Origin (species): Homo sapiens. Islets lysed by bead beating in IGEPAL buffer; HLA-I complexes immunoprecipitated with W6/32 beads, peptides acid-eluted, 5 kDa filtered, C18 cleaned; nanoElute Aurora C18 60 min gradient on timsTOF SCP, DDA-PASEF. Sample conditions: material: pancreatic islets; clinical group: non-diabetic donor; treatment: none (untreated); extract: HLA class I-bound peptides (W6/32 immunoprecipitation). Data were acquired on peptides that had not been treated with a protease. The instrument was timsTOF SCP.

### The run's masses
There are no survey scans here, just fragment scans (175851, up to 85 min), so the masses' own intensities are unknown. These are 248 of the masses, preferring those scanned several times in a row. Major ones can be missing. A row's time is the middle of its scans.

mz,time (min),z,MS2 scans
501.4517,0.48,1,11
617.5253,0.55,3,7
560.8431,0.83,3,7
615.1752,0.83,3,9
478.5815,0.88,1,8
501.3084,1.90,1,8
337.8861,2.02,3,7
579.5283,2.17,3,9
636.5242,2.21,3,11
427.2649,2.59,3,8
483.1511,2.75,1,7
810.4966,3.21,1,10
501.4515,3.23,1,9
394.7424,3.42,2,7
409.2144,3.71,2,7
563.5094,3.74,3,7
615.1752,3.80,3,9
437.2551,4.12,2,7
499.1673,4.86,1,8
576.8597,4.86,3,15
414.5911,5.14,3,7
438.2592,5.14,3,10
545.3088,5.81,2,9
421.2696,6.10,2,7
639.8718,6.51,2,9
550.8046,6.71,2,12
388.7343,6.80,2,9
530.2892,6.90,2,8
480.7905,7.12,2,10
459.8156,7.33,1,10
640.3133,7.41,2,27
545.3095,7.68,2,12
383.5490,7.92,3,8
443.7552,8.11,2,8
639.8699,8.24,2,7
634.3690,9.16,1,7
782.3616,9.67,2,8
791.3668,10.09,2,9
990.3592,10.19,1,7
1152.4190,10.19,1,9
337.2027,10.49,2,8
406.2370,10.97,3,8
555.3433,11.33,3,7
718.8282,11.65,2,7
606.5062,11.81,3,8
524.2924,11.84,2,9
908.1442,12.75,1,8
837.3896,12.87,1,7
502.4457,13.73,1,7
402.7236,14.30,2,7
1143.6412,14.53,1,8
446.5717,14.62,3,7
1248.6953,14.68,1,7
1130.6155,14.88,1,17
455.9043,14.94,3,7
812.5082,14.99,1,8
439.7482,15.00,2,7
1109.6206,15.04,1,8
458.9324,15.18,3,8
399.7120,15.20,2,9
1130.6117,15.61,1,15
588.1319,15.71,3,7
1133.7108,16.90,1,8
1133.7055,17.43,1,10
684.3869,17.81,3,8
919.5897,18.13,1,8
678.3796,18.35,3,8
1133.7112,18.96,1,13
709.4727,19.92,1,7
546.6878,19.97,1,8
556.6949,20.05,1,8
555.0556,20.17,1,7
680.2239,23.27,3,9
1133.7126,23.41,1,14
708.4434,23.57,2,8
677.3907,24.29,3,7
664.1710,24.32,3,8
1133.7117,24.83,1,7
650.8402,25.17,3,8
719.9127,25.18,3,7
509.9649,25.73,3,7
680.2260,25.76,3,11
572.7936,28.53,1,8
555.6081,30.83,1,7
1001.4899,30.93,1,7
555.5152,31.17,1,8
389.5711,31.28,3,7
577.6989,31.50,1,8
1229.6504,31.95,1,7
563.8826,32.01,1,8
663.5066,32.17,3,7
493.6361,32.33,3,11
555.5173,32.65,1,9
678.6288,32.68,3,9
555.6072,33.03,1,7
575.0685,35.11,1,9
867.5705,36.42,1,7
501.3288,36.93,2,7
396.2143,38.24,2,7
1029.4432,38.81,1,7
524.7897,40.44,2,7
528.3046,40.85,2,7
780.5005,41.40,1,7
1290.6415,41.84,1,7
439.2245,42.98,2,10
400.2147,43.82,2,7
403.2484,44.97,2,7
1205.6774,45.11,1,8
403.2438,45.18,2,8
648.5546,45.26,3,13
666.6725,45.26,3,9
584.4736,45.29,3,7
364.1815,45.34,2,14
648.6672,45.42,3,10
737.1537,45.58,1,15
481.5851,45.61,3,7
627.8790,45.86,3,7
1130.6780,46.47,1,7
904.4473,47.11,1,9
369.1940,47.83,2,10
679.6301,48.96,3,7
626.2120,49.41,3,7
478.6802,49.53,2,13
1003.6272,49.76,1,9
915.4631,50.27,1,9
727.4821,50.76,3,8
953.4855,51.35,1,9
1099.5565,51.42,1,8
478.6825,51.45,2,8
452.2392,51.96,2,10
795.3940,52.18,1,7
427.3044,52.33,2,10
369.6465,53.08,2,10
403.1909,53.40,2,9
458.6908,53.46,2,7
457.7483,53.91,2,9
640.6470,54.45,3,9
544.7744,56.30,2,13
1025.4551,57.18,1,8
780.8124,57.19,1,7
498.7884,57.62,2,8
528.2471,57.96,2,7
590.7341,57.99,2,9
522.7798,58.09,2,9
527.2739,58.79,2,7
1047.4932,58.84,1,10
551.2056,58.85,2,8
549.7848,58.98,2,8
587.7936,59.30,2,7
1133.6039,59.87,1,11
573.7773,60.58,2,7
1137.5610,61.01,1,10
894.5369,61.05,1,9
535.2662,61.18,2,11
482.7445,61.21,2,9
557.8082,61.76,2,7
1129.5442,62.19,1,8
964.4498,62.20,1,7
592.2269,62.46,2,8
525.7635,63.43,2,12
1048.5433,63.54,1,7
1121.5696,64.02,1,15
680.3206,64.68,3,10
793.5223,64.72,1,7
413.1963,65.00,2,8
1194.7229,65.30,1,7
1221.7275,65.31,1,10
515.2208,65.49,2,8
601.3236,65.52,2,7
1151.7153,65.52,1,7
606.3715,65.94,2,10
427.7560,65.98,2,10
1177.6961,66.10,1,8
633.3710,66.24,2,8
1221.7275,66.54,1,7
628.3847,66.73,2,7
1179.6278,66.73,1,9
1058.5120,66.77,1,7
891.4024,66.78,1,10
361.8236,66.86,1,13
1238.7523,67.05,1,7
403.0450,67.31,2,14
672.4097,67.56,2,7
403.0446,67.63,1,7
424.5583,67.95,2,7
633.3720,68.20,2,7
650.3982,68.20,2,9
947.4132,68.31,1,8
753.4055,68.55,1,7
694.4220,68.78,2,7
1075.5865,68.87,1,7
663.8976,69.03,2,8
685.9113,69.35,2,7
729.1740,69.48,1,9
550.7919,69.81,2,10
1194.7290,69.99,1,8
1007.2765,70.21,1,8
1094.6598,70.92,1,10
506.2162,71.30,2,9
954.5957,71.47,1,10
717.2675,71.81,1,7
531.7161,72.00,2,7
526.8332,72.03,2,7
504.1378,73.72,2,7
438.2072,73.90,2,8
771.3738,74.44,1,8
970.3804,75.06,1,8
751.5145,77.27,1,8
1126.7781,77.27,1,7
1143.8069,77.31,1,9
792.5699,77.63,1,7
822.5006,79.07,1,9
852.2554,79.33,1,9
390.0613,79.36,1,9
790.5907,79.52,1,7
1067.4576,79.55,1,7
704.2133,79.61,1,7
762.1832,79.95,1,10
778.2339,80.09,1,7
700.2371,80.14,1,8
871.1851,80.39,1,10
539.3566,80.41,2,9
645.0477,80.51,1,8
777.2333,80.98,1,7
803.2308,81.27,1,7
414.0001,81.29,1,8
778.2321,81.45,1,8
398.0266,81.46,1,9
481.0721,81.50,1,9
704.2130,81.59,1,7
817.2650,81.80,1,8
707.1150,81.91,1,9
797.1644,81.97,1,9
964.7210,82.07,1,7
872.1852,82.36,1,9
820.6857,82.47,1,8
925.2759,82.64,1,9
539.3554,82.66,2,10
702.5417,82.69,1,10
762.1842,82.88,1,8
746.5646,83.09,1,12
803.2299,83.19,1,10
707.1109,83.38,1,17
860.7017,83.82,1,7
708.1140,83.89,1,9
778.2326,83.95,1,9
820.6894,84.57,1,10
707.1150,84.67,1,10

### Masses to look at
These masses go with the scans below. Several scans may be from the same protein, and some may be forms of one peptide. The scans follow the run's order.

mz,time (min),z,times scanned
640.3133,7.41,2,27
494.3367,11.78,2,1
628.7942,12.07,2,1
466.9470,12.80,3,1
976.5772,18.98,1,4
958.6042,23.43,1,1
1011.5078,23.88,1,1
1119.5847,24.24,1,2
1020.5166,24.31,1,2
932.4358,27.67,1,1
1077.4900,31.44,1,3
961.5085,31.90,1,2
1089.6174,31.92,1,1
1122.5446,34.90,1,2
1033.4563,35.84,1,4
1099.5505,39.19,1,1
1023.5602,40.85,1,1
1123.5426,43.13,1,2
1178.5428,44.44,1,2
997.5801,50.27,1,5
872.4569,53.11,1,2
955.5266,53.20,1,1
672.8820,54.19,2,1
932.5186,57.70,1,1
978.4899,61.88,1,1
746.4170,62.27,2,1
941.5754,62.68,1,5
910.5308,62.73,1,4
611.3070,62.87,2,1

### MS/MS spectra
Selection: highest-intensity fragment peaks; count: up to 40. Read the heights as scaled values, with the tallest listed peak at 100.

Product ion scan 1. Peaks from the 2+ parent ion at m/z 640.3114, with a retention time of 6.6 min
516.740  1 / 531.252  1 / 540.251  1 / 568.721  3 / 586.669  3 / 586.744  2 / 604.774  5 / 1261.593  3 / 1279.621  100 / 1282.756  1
Labelled peaks: y9-H2O²⁺ 531.252, y9²⁺ 540.251, parent 1279.621
Best candidate: SLQDTEEKSRS (0.60)

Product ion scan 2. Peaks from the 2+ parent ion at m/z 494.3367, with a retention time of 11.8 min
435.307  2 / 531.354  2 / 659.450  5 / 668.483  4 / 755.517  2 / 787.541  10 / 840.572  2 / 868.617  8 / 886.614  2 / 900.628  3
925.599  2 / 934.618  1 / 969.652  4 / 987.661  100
Labelled peaks: y5 531.354, y6 659.450, b7 755.517, y7 787.541, y8 900.628, parent 987.661
Best candidate: SLKKKLGLT (0.98)

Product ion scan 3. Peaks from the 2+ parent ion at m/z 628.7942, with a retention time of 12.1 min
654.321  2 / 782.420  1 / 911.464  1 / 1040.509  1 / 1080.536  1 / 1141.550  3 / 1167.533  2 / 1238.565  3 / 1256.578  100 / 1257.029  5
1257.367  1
Labelled peaks: y6 654.321, y7 782.420, y8 911.464, y9 1040.509, y10 1141.550, b10 1167.533, parent 1256.578
Best candidate: DTEEKSRSFSA (0.90)

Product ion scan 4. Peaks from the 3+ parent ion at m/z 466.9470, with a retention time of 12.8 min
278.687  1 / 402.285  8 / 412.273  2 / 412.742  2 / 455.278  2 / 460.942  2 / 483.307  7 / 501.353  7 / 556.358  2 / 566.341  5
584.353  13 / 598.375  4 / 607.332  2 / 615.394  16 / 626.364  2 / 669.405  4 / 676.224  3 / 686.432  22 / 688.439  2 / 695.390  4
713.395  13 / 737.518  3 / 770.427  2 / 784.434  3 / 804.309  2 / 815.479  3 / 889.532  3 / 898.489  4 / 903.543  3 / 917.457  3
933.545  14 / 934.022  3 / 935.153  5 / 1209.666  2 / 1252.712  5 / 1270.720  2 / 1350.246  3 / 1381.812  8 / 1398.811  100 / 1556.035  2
Labelled peaks: y3 402.285, parent-H2O³⁺ 460.942, b4 483.307, y4 501.353, a5 556.358, b5-H2O 566.341, b5 584.353, y5-NH3 598.375, y5 615.394, y6-NH3 669.405, y6 686.432, b6-H2O 695.390, b6 713.395, b7 784.434, y7 815.479, b8 898.489, b11 1252.712, parent 1398.811
Best candidate: RVLNTEANVVRK (0.99)

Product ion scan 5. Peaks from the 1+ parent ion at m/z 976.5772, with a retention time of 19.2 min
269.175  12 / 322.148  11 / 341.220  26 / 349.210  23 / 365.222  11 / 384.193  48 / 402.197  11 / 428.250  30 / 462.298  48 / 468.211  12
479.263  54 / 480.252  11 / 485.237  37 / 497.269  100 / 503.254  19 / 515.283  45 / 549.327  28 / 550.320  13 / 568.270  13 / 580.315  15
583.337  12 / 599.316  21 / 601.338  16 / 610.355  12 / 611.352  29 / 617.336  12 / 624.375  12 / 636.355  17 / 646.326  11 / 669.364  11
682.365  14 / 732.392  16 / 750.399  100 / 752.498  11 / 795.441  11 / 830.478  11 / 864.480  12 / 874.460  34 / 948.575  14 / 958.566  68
Labelled peaks: b3 341.220, y3 349.210, int(INSS) 402.197, b4 428.250, y4 462.298, b5-H2O 497.269, b5 515.283, y5 549.327, b6-H2O 610.355, b6-NH3 611.352, y6 636.355, y7-H2O 732.392, y7 750.399, b8 830.478, parent-H2O 958.566
Best candidate: IINSSITTK (0.99)

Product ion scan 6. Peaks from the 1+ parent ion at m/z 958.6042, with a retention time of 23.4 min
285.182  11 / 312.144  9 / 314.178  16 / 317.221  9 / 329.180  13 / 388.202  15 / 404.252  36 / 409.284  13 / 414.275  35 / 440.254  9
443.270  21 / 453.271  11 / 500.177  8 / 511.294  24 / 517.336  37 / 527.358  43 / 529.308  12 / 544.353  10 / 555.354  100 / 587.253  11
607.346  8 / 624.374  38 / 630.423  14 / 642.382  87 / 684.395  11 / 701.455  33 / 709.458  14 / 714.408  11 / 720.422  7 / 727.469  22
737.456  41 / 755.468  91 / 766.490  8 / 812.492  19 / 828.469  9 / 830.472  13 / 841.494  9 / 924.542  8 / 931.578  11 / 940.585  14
Labelled peaks: y3 317.221, b3 329.180, y4 404.252, y5 517.336, a5 527.358, b5 555.354, b6-H2O 624.374, y6 630.423, b6 642.382, y7 701.455, a7 727.469, b7-H2O 737.456, b7 755.468, b8 812.492, parent-H2O 940.585
Best candidate: KEALLSIGK (0.99)

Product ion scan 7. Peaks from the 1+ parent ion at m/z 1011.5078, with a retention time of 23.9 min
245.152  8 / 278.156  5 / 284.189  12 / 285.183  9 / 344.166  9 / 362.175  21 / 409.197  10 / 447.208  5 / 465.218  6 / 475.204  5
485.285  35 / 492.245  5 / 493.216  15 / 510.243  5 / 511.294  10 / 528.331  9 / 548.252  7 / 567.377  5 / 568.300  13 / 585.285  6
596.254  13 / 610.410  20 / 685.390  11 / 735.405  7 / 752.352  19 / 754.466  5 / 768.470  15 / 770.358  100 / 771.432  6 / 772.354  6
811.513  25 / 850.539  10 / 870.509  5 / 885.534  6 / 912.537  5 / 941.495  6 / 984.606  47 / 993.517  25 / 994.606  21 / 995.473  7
Labelled peaks: y2 278.156, int(PYT-H2O) 344.166, int(PYT) 362.175, y3 409.197, y4-H2O 492.245, y4-NH3 493.216, y4 510.243, b5-H2O 585.285, y6-H2O 752.352, y6 770.358, parent-H2O 993.517
Best candidate: QIPYTMMK (0.98)

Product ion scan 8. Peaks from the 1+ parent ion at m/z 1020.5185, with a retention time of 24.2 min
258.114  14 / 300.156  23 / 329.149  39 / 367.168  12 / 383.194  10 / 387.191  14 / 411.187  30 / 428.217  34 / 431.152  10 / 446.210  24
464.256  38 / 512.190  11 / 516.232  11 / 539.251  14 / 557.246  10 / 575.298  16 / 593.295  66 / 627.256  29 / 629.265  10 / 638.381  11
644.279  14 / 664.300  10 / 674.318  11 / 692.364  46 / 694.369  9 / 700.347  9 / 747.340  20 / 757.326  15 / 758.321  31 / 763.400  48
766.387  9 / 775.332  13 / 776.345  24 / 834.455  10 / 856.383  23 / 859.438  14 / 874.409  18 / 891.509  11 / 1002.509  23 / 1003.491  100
Labelled peaks: b2 258.114, int(EAV) 300.156, b3 329.149, int(AVES) 387.191, b4-NH3 411.187, b4 428.217, y4 464.256, b5-H2O 539.251, b5 557.246, y5-H2O 575.298, y5 593.295, b6-NH3 627.256, b6 644.279, y6 692.364, a7 747.340, b7-H2O 757.326, b7-NH3 758.321, y7 763.400, b7 775.332, b8-H2O 856.383, b8 874.409, parent-H2O 1002.509, parent-NH3 1003.491
Best candidate: QEAVESMVK (0.99)

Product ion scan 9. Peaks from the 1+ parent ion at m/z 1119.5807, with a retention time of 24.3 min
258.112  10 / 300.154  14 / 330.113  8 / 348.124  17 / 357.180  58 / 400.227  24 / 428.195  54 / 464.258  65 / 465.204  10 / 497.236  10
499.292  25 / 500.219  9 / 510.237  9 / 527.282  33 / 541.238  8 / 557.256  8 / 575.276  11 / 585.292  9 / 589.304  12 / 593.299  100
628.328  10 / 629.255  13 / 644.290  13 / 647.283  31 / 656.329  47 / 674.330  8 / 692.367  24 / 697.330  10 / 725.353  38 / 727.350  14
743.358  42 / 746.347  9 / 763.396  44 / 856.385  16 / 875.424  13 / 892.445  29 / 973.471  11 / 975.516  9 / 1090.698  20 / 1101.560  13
Against scan 8, this peptide measures about 99.06 Da heavier. Shared peaks include that scan's y4, y5, y6 and y7. Shifted by that mass: that scan's b2 to 357.180 (b3 here), b4 to 527.282 (b5 here), b6 to 743.358 (b7 here), b8 to 973.471 (b9 here).
Labelled peaks: int(QE) 258.112, int(EAV) 300.154, int(ESM-H2O) 330.113, int(ESM) 348.124, b3 357.180, y4 464.258, a5 499.292, b5 527.282, y5 593.299, a6 628.328, b6 656.329, y6 692.367, b7-H2O 725.353, b7 743.358, y7 763.396, b8-H2O 856.385, y8-NH3 875.424, y8 892.445, b9 973.471, parent-H2O 1101.560
Best candidate: VQEAVESMVK (0.99)

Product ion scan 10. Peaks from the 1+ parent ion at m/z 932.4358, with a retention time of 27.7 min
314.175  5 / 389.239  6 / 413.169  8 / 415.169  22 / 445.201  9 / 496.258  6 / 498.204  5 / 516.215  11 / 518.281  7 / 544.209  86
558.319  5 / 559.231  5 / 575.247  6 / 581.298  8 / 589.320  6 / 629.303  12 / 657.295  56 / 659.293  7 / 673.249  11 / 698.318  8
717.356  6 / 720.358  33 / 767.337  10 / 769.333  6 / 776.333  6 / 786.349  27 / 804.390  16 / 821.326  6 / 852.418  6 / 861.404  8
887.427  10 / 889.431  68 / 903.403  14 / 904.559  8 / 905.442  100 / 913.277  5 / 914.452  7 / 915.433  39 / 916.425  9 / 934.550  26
Labelled peaks: int(AEI) 314.175, y3 389.239, b4 415.169, a5 516.215, y4 518.281, b5 544.209, y5 589.320, a6 629.303, b6 657.295, y6 720.358, b7 786.349, parent-H2O 914.452, parent-NH3 915.433, parent-NH3+i 916.425
Best candidate: PDMAEIEK (0.99)

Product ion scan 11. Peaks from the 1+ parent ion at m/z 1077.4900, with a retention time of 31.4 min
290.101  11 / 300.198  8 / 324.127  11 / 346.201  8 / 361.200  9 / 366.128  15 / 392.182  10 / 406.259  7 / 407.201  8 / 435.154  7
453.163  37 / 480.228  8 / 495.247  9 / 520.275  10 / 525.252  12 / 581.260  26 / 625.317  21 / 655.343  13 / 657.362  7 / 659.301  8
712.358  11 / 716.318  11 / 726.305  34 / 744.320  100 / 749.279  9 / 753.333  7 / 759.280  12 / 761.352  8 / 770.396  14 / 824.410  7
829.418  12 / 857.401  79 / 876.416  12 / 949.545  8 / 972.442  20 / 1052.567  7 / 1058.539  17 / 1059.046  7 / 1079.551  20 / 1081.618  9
Labelled peaks: b3 366.128, int(YLD) 392.182, b4-H2O 435.154, b4 453.163, int(KYLD) 520.275, b5 581.260, y5 625.317, y6 712.358, a6 716.318, b6-H2O 726.305, b6 744.320, a7 829.418, b7 857.401, b8 972.442
Best candidate: SDYSKYLDS (0.99)

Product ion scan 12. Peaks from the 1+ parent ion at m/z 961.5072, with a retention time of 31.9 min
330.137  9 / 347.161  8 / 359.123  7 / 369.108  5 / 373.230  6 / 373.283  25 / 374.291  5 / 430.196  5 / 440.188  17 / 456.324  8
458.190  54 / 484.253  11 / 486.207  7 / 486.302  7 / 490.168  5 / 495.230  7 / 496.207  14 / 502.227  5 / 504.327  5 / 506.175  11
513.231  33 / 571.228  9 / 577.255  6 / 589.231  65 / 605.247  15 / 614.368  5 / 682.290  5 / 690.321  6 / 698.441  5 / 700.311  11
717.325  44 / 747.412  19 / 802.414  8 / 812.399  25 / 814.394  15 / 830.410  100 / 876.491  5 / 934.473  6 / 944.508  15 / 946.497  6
Labelled peaks: int(DDQ) 359.123, int(MKL) 373.230, y3 373.283, y3+i 374.291, a4 430.196, b4 458.190, int(DDQM) 490.168, y4 504.327, b5-H2O 571.228, b5 589.231, b6 717.325, y6 747.412, a7 802.414, b7-H2O 812.399, b7 830.410
Best candidate: VDDQMKLL (0.99)

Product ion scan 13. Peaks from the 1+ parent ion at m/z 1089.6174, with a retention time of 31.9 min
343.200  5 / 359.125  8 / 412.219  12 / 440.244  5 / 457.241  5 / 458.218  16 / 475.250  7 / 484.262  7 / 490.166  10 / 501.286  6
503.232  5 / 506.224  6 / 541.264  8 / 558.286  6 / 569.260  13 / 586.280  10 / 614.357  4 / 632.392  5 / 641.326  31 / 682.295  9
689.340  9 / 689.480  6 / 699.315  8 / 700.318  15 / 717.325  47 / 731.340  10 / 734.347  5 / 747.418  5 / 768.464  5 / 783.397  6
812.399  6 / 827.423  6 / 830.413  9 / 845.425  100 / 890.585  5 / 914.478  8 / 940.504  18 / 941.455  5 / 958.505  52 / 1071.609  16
Compared with scan 12, the neutral mass is about 128.11 Da heavier. The peaks in common include scan 12's y6. Moved by the same mass: that scan's b5 to 717.325 (b6 here), b6 to 845.425 (b7 here), b7 to 958.505 (b8 here).
Labelled peaks: b3 343.200, int(DDQ) 359.125, b4 458.218, int(DDQM) 490.166, int(QMKL) 501.286, int(DQMK) 503.232, a5 558.286, b5-NH3 569.260, b5 586.280, y5 632.392, a6 689.340, b6-H2O 699.315, b6-NH3 700.318, b6 717.325, y6 747.418, b7-H2O 827.423, b7 845.425, b8-H2O 940.504, b8-NH3 941.455, b8 958.505, parent-H2O 1071.609
Best candidate: KVDDQMKLL (0.99)

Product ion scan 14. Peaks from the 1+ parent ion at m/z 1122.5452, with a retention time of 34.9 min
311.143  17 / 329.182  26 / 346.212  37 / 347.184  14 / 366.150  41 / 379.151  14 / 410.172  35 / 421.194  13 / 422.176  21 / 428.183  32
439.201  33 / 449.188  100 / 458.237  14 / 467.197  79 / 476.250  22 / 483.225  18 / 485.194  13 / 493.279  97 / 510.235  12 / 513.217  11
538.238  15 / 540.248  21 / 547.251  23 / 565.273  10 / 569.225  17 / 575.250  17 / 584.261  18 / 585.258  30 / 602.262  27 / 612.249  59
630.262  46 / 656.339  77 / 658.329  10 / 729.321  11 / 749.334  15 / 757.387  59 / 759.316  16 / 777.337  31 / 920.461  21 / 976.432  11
Labelled peaks: int(YF) 311.143, y3 346.212, b3 366.150, int(YTY-H2O) 410.172, int(YTY) 428.183, a4 439.201, b4-H2O 449.188, b4 467.197, y4-NH3 476.250, y4 493.279, int(YFQA) 510.235, int(TYFQ) 540.248, int(YTYF) 575.250, a5 602.262, b5-H2O 612.249, b5 630.262, y5 656.339, a6 749.334, y6 757.387, b6-H2O 759.316, b6 777.337, y7 920.461, b8 976.432
Best candidate: AMYTYFQAK (0.99)

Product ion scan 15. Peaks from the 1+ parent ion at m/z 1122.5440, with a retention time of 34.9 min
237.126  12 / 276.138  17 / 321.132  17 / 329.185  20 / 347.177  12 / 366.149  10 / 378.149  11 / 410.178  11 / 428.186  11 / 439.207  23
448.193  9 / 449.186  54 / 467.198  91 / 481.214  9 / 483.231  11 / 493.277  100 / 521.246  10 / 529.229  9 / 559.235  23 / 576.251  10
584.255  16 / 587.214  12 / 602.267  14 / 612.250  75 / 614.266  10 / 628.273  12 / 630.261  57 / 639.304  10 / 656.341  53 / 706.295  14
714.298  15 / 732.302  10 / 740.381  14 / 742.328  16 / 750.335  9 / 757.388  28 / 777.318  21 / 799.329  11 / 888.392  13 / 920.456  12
Same precursor as scan 14 and at about the same time. The peaks in common include scan 14's b3, b4, b5, y4, y5, y6 and y7.
Labelled peaks: int(FQ) 276.138, int(FQA) 347.177, b3 366.149, int(YTY-H2O) 410.178, int(YTY) 428.186, a4 439.207, b4-H2O 449.186, b4 467.198, y4 493.277, a5 602.267, b5-H2O 612.250, b5 630.261, y5 656.341, y6 757.388, y7 920.456
Best candidate: AMYTYFQAK (0.99)

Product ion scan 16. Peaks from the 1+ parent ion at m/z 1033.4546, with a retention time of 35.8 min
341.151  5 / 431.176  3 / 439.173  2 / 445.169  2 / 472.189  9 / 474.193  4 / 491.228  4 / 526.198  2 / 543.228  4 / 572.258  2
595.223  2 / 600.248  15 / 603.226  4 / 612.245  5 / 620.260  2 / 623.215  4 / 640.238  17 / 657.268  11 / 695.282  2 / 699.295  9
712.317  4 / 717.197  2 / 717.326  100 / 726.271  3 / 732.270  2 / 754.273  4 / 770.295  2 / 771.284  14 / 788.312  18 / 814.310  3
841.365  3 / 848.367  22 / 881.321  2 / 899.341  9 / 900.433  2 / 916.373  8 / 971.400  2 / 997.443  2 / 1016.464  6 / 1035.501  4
Labelled peaks: int(PEN) 341.151, int(MPEN) 472.189, y4-NH3 474.193, y4 491.228, b5-NH3 526.198, b5 543.228, int(PENMQ) 600.248, y5 620.260, b6-NH3 640.238, b6 657.268, y6 717.326, b7-H2O 770.295, b7-NH3 771.284, b7 788.312, y7 848.367, b8-NH3 899.341, b8 916.373
Best candidate: GQMPENMQV (0.99)

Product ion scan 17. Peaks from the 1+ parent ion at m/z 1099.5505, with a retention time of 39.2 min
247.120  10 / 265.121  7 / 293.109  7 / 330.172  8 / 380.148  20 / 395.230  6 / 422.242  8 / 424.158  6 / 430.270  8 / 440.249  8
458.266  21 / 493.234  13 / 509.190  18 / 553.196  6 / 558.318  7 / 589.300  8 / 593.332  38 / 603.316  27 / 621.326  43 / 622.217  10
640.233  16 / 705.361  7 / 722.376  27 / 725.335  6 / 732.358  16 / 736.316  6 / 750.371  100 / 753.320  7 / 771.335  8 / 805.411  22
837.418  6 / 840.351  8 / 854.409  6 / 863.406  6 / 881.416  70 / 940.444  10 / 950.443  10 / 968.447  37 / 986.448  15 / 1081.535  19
Labelled peaks: int(LSE) 330.172, int(SEY) 380.148, int(YEM) 424.158, a4 430.270, b4-H2O 440.249, b4 458.266, int(LSEY) 493.234, int(SEYE) 509.190, int(EYEM) 553.196, a5 593.332, b5-H2O 603.316, b5 621.326, a6 722.376, b6-H2O 732.358, b6 750.371, y6-H2O 753.320, y6 771.335, y7-H2O 840.351, b7-H2O 863.406, b7 881.416, a8 940.444, b8-H2O 950.443, b8 968.447, parent-H2O 1081.535
Best candidate: KLSEYEMSI (0.99)

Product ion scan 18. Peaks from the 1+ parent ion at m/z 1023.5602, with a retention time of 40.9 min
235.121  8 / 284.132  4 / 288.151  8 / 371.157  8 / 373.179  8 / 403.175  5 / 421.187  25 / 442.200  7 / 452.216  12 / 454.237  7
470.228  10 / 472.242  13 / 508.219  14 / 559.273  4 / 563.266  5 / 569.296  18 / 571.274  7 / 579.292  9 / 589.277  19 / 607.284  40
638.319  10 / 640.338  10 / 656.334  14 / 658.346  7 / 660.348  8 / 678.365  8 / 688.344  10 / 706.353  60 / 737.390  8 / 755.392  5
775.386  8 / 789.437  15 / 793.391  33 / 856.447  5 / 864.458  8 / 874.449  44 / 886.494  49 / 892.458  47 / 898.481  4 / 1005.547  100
Labelled peaks: b2 235.121, int(PADS) 371.157, int(ADSV) 373.179, b4 421.187, int(PADSV) 470.228, b5 508.219, int(PADSVV) 569.296, a6 579.292, b6-H2O 589.277, b6 607.284, a7 678.365, b7-H2O 688.344, b7 706.353, b8-H2O 775.386, y8 789.437, b8 793.391, a9 864.458, b9-H2O 874.449, y9 886.494, b9 892.458, parent-H2O 1005.547
Best candidate: HPADSVVSVL (0.99)

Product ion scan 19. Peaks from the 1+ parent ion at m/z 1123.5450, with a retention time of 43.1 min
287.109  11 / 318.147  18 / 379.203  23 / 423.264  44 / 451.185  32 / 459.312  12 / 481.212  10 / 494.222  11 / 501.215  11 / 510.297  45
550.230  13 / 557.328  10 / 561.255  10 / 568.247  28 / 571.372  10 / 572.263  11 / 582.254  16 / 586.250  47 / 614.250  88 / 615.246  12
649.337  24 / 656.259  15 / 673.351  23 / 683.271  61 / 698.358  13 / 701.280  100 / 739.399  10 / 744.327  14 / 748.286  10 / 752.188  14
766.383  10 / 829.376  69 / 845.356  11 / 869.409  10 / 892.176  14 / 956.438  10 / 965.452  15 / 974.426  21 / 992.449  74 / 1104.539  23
Labelled peaks: int(YSK) 379.203, y3 423.264, b4 451.185, int(DYSK) 494.222, y4 510.297, a5 586.250, b5 614.250, b5+i 615.246, y5 673.351, b6-H2O 683.271, b6 701.280, b7 829.376, b8-H2O 974.426, b8 992.449
Best candidate: FTSDYSKYL (0.99)

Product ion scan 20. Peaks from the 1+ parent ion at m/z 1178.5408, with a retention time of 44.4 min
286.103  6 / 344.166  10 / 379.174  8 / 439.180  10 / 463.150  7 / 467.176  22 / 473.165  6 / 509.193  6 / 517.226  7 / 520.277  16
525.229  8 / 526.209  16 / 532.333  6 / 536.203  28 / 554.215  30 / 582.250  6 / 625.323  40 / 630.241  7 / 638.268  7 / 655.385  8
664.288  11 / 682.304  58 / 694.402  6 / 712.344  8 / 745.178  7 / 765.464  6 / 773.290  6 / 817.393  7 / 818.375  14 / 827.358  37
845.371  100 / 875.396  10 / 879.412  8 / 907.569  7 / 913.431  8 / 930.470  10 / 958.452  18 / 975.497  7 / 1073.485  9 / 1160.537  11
Relative to scan 11, this peptide measures about 101.05 Da heavier. Shared peaks include that scan's y5 and y6. Shifted by that mass: scan 11's b3 to 467.176 (b4 here), b4 to 554.215 (b5 here), b5 to 682.304 (b6 here), b6 to 845.371 (b7 here), b7 to 958.452 (b8 here).
Labelled peaks: a4 439.180, b4 467.176, int(KYLD) 520.277, a5 526.209, b5-H2O 536.203, b5 554.215, y5 625.323, b6-H2O 664.288, b6 682.304, y6 712.344, b7-H2O 827.358, b7 845.371, y7 875.396, a8 930.470, b8 958.452, b9 1073.485, parent-H2O 1160.537
Best candidate: TSDYSKYLDS (0.99)

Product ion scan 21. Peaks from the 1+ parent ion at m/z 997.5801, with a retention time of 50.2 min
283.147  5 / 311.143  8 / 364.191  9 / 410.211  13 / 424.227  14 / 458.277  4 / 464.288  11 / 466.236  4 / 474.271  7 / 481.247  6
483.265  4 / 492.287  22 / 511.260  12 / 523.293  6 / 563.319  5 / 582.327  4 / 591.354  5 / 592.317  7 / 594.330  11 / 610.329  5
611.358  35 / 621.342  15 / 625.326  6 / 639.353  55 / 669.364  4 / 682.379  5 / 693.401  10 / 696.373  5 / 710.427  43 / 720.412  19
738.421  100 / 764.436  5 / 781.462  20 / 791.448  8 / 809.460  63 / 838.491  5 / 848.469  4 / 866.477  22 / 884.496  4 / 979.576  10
Labelled peaks: int(YF-CO) 283.147, int(YF) 311.143, int(SIY) 364.191, int(YFV) 410.211, int(IYF) 424.227, a4 464.288, b4-H2O 474.271, int(YFVA) 481.247, b4 492.287, int(SIYF) 511.260, int(IYFV) 523.293, a5 611.358, b5-H2O 621.342, b5 639.353, y6 669.364, a6 710.427, b6-H2O 720.412, b6 738.421, a7 781.462, b7-H2O 791.448, b7 809.460, a8 838.491, b8-H2O 848.469, b8 866.477
Best candidate: KSIYFVAGL (0.98)

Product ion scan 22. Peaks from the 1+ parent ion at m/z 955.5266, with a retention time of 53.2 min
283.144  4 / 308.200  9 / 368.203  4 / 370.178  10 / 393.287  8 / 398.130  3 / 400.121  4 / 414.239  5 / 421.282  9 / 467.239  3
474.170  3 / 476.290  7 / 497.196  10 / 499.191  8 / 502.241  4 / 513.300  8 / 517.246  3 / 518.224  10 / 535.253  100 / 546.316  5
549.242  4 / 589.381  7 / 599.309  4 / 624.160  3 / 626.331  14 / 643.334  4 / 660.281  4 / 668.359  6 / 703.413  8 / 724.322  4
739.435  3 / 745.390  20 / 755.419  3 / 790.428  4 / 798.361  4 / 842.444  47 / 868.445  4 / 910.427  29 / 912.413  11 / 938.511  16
Labelled peaks: int(PAN) 283.144, b3 308.200, int(PANS) 370.178, a4 393.287, b4 421.282, int(PPIPA) 476.290, y5-H2O 517.246, y5-NH3 518.224, y5 535.253, b6 589.381, b7 703.413, y7 745.390, y8 842.444, parent-NH3 938.511
Best candidate: LPPIPANSF (0.99)

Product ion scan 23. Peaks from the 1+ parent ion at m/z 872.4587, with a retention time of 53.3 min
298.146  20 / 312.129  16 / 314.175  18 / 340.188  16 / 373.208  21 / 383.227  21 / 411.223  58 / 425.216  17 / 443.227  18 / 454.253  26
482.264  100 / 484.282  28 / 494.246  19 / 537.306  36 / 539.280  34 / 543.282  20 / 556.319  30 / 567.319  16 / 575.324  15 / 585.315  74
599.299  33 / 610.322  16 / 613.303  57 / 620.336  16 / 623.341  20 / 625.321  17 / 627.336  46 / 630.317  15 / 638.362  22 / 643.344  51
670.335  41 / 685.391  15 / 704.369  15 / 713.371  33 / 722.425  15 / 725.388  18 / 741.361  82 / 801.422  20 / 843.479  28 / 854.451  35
Labelled peaks: b3 298.146, int(ELA) 314.175, int(PEL) 340.188, a4 383.227, b4 411.223, b5 482.264, y6 575.324, a6 585.315, b6 613.303, b7 670.335, y7 704.369, a8 713.371, b8 741.361, y8 801.422, parent-H2O 854.451
Best candidate: APELAMGAL (0.99)

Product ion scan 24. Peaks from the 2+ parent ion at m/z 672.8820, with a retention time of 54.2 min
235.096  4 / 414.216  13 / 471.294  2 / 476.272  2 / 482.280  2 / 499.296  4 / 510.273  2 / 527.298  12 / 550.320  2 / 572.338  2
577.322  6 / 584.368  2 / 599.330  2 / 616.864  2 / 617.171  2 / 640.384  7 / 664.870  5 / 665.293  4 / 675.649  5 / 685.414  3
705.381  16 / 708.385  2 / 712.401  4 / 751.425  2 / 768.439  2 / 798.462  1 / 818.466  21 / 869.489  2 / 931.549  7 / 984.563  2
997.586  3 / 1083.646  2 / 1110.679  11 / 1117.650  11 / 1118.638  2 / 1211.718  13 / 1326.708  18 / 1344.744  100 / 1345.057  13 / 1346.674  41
Labelled peaks: y2 235.096, b3 414.216, int(IQTK) 471.294, y4 476.272, b8²⁺ 499.296, b4-NH3 510.273, b4 527.298, y9-H2O²⁺ 550.320, y5 577.322, b5 640.384, y6 705.381, b6-NH3 751.425, b6 768.439, y7 818.466, b7 869.489, y8 931.549, b8 997.586, b9 1110.679, b10 1211.718, parent 1344.744
Best candidate: INWLIQTKITD (0.99)

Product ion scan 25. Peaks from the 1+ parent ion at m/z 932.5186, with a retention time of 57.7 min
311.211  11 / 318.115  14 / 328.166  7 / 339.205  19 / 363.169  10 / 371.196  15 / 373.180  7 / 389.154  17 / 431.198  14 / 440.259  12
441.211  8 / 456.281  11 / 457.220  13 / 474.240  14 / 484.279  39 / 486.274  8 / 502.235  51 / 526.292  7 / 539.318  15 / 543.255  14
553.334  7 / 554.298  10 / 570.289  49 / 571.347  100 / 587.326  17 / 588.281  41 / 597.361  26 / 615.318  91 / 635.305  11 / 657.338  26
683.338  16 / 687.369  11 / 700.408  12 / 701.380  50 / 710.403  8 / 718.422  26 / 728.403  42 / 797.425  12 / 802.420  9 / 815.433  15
Labelled peaks: int(GEM) 318.115, int(LAGE) 371.196, int(AGEM) 389.154, int(GEML) 431.198, a5 456.281, b5 484.279, a6 587.326, b6 615.318, y6 635.305, a7 700.408, b7 728.403, b8-H2O 797.425, b8 815.433
Best candidate: ILAGEMLSV (0.99)
Probably co-isolated: SQFPGAITL (1+, m/z 933.50): b3 363.169, y6 571.347, b6 588.281, y7 718.422, b8 802.420

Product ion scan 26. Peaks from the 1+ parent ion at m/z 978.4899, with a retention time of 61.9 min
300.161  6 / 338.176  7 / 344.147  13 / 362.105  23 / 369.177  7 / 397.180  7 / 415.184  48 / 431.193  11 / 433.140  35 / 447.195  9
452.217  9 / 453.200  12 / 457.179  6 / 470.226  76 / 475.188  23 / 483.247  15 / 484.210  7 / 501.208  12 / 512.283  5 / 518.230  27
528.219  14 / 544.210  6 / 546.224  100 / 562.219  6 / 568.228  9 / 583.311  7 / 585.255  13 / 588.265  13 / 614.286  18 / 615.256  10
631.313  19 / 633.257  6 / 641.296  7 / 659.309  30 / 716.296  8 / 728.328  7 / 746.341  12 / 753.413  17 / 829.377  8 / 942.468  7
Labelled peaks: int(LDD) 344.147, int(DDM) 362.105, b4 415.184, int(DMIS) 447.195, int(LDDM) 475.188, a5 518.230, b5-H2O 528.219, b5 546.224, a6 631.313, b6-H2O 641.296, b6 659.309, b7-H2O 728.328, b7 746.341, b8-H2O 829.377
Best candidate: ALDDMISTL (0.99)

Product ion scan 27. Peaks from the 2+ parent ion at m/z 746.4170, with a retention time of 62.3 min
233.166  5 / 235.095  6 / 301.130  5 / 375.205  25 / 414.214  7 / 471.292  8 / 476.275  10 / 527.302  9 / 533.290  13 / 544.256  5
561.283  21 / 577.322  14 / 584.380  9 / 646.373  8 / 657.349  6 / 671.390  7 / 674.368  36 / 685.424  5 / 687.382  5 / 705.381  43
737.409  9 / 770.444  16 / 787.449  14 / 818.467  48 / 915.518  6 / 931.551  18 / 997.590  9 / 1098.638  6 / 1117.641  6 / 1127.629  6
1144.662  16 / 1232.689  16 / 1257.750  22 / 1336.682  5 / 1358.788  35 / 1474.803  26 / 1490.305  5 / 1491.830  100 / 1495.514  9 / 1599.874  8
Relative to scan 24, the neutral mass is about 147.07 Da heavier. Shared peaks include scan 24's y2, y4, y5, y6, y7 and y8. Moved by the same mass: scan 24's b3 to 561.283 (b4 here), b4 to 674.368 (b5 here), b5 to 787.449 (b6 here), b6 to 915.518 (b7 here), b8 to 1144.662 (b9 here).
Labelled peaks: a2 233.166, y2 235.095, int(NW) 301.130, b3 375.205, int(INW) 414.214, int(IQTK) 471.292, y4 476.275, int(INWL) 527.302, a4 533.290, b4-NH3 544.256, b4 561.283, y5 577.322, a5 646.373, b5-NH3 657.349, b11-NH3²⁺ 671.390, b5 674.368, y6-H2O 687.382, y6 705.381, parent-H2O²⁺ 737.409, b6-NH3 770.444, b6 787.449, y7 818.467, b7 915.518, y8 931.551, y9 1117.641, b9-NH3 1127.629, b9 1144.662, b10 1257.750, b11 1358.788, parent 1491.830
Best candidate: FINWLIQTKITD (0.99)

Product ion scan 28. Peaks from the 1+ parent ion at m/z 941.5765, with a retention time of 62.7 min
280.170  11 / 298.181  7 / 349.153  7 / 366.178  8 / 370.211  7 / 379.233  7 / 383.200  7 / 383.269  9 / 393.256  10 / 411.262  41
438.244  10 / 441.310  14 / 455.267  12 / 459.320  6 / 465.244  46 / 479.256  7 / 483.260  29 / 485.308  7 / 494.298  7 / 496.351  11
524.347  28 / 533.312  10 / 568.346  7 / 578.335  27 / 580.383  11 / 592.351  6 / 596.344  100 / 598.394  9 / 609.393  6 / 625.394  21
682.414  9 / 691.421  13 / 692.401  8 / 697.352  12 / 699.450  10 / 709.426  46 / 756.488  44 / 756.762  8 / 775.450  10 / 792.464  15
Labelled peaks: int(PTV-H2O) 280.170, int(PTV) 298.181, b4-H2O 366.178, int(PTVL) 411.262, y4-H2O 441.310, a5 455.267, y4 459.320, b5-H2O 465.244, b5 483.260, int(PTVLL) 524.347, a6 568.346, b6-H2O 578.335, b6 596.344, int(PTVLLT) 625.394, b7-H2O 691.421, b7-NH3 692.401, b7 709.426, y7 756.488, b8-H2O 792.464
Best candidate: GQPTVLLTL (0.99)

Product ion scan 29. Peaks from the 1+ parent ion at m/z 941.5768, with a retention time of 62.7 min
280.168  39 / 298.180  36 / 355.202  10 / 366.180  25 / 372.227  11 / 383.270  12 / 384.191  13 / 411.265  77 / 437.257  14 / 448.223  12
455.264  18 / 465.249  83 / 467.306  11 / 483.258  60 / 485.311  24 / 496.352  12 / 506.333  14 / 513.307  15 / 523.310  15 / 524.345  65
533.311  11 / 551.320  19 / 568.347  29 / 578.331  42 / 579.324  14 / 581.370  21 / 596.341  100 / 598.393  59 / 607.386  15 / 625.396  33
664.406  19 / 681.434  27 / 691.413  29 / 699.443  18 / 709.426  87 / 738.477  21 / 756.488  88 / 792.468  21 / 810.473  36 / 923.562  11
Same precursor as scan 28 and at about the same time. Shared peaks include scan 28's b5, b6, b7 and y7.
Labelled peaks: int(PTV-H2O) 280.168, int(PTV) 298.180, b4-H2O 366.180, b4 384.191, int(PTVL) 411.265, a5 455.264, b5-H2O 465.249, b5 483.258, int(PTVLL) 524.345, a6 568.347, b6-H2O 578.331, b6 596.341, int(PTVLLT) 625.396, a7 681.434, b7-H2O 691.413, b7 709.426, y7-H2O 738.477, y7 756.488, b8-H2O 792.468, b8 810.473, parent-H2O 923.562
Best candidate: GQPTVLLTL (0.99)

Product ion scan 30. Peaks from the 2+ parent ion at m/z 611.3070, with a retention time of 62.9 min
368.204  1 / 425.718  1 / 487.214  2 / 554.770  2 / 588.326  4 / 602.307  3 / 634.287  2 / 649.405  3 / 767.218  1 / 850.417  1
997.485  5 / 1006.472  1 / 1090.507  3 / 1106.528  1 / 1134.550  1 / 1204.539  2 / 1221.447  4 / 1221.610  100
Labelled peaks: y5²⁺ 368.204, y6²⁺ 425.718, b4 487.214, y4 588.326, parent-H2O²⁺ 602.307, b5 634.287, y6 850.417, y7 997.485, b8 1090.507, parent 1221.610
Best candidate: (-17.03)-QLFDFYHRI (0.99)

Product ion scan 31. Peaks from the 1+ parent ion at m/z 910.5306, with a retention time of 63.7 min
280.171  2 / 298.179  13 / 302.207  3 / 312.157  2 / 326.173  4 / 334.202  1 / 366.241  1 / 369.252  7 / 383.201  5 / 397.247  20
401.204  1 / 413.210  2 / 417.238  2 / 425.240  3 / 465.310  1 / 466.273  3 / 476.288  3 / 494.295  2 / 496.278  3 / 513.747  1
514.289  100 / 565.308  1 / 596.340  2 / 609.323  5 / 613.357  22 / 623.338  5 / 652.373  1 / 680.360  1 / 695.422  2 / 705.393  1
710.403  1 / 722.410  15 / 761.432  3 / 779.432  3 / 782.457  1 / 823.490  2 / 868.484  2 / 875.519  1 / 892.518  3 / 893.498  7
Labelled peaks: b3 298.179, y3 302.207, int(VPD) 312.157, int(PDL) 326.173, a4 369.252, b4 397.247, y4 417.238, int(IVPD) 425.240, b5-H2O 476.288, b5 494.295, y5-H2O 496.278, y5 514.289, b6 609.323, y6 613.357, b7 722.410, b8-H2O 761.432, b8 779.432, y8 823.490, parent-H2O 892.518, parent-NH3 893.498
Best candidate: SPIVPDLGL (0.99)

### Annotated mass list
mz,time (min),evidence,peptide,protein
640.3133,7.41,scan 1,SLQDTEEKSRS (uncertain),"GCG, if the peptide is right"
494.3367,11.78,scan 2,SLKKKLGLT,SLC25A3
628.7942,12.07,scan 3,DTEEKSRSFSA,GCG
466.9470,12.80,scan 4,RVLNTEANVVRK,QSOX1
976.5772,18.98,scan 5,IINSSITTK,CCT3
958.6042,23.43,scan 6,KEALLSIGK,FAM136A
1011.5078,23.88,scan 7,QIPYTMMK,SLC25A3
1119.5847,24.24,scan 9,VQEAVESMVK,FAM136A
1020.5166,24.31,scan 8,QEAVESMVK,FAM136A
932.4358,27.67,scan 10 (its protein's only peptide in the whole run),PDMAEIEK,TMSB4X (rests on one peptide)
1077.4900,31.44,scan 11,SDYSKYLDS,GCG
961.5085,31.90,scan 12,VDDQMKLL,NR5A2
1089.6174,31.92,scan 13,KVDDQMKLL,NR5A2
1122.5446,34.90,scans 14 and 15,AMYTYFQAK,QSOX1
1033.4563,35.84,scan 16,GQMPENMQV,NR5A2
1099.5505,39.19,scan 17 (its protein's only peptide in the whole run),KLSEYEMSI,ATAD1 (rests on one peptide)
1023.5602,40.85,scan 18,HPADSVVSVL,SLC25A3
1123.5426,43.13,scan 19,FTSDYSKYL,GCG
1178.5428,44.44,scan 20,TSDYSKYLDS,GCG
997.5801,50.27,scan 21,KSIYFVAGL,GCG
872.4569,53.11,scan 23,APELAMGAL,QSOX1
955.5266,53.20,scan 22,LPPIPANSF,RPAP3
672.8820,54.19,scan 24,INWLIQTKITD,GCG
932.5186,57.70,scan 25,ILAGEMLSV,CCT3
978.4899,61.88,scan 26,ALDDMISTL,CCT3
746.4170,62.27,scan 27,FINWLIQTKITD,GCG
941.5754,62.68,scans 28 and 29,GQPTVLLTL,RNF123
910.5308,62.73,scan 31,SPIVPDLGL,RNF123
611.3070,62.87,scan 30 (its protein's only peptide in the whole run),(-17.03)-QLFDFYHRI,LGALSL (rests on one peptide)

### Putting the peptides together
- Scans 2, 7 and 18: 3 peptides of Solute carrier family 25 member 3 (SLC25A3, Q00325). These scans cover residues 227-234, 282-291 and 353-361 of its 362 residues.
- Scans 3, 11, 19, 20, 21, 24 and 27: 7 peptides of Pro-glucagon (GCG, P01275). These scans cover residues 2-10, 25-35, 58-68 and 167-178 of its 180 residues. Scan 1 may belong here too.
- Scans 4, 14, 15 and 23: 3 peptides of Sulfhydryl oxidase 1 (QSOX1, O00391). These scans cover residues 217-228, 561-569 and 726-734 of its 747 residues.
- Scans 5, 25 and 26: 3 peptides of T-complex protein 1 subunit gamma (CCT3, P49368). These scans cover residues 100-108, 129-137 and 155-163 of its 545 residues.
- Scans 6, 8 and 9: 3 peptides of Protein FAM136A (FAM136A, Q96C01). These scans cover residues 9-18 and 130-138 of its 138 residues.
- Scans 12, 13 and 16: 3 peptides of Nuclear receptor subfamily 5 group A member 2 (NR5A2, O00482). These scans cover residues 60-68 and 370-378 of its 541 residues.
- Scans 28, 29 and 31: 2 peptides of E3 ubiquitin-protein ligase RNF123 (RNF123, Q5XPI4). These scans cover residues 309-317 and 392-400 of its 1314 residues.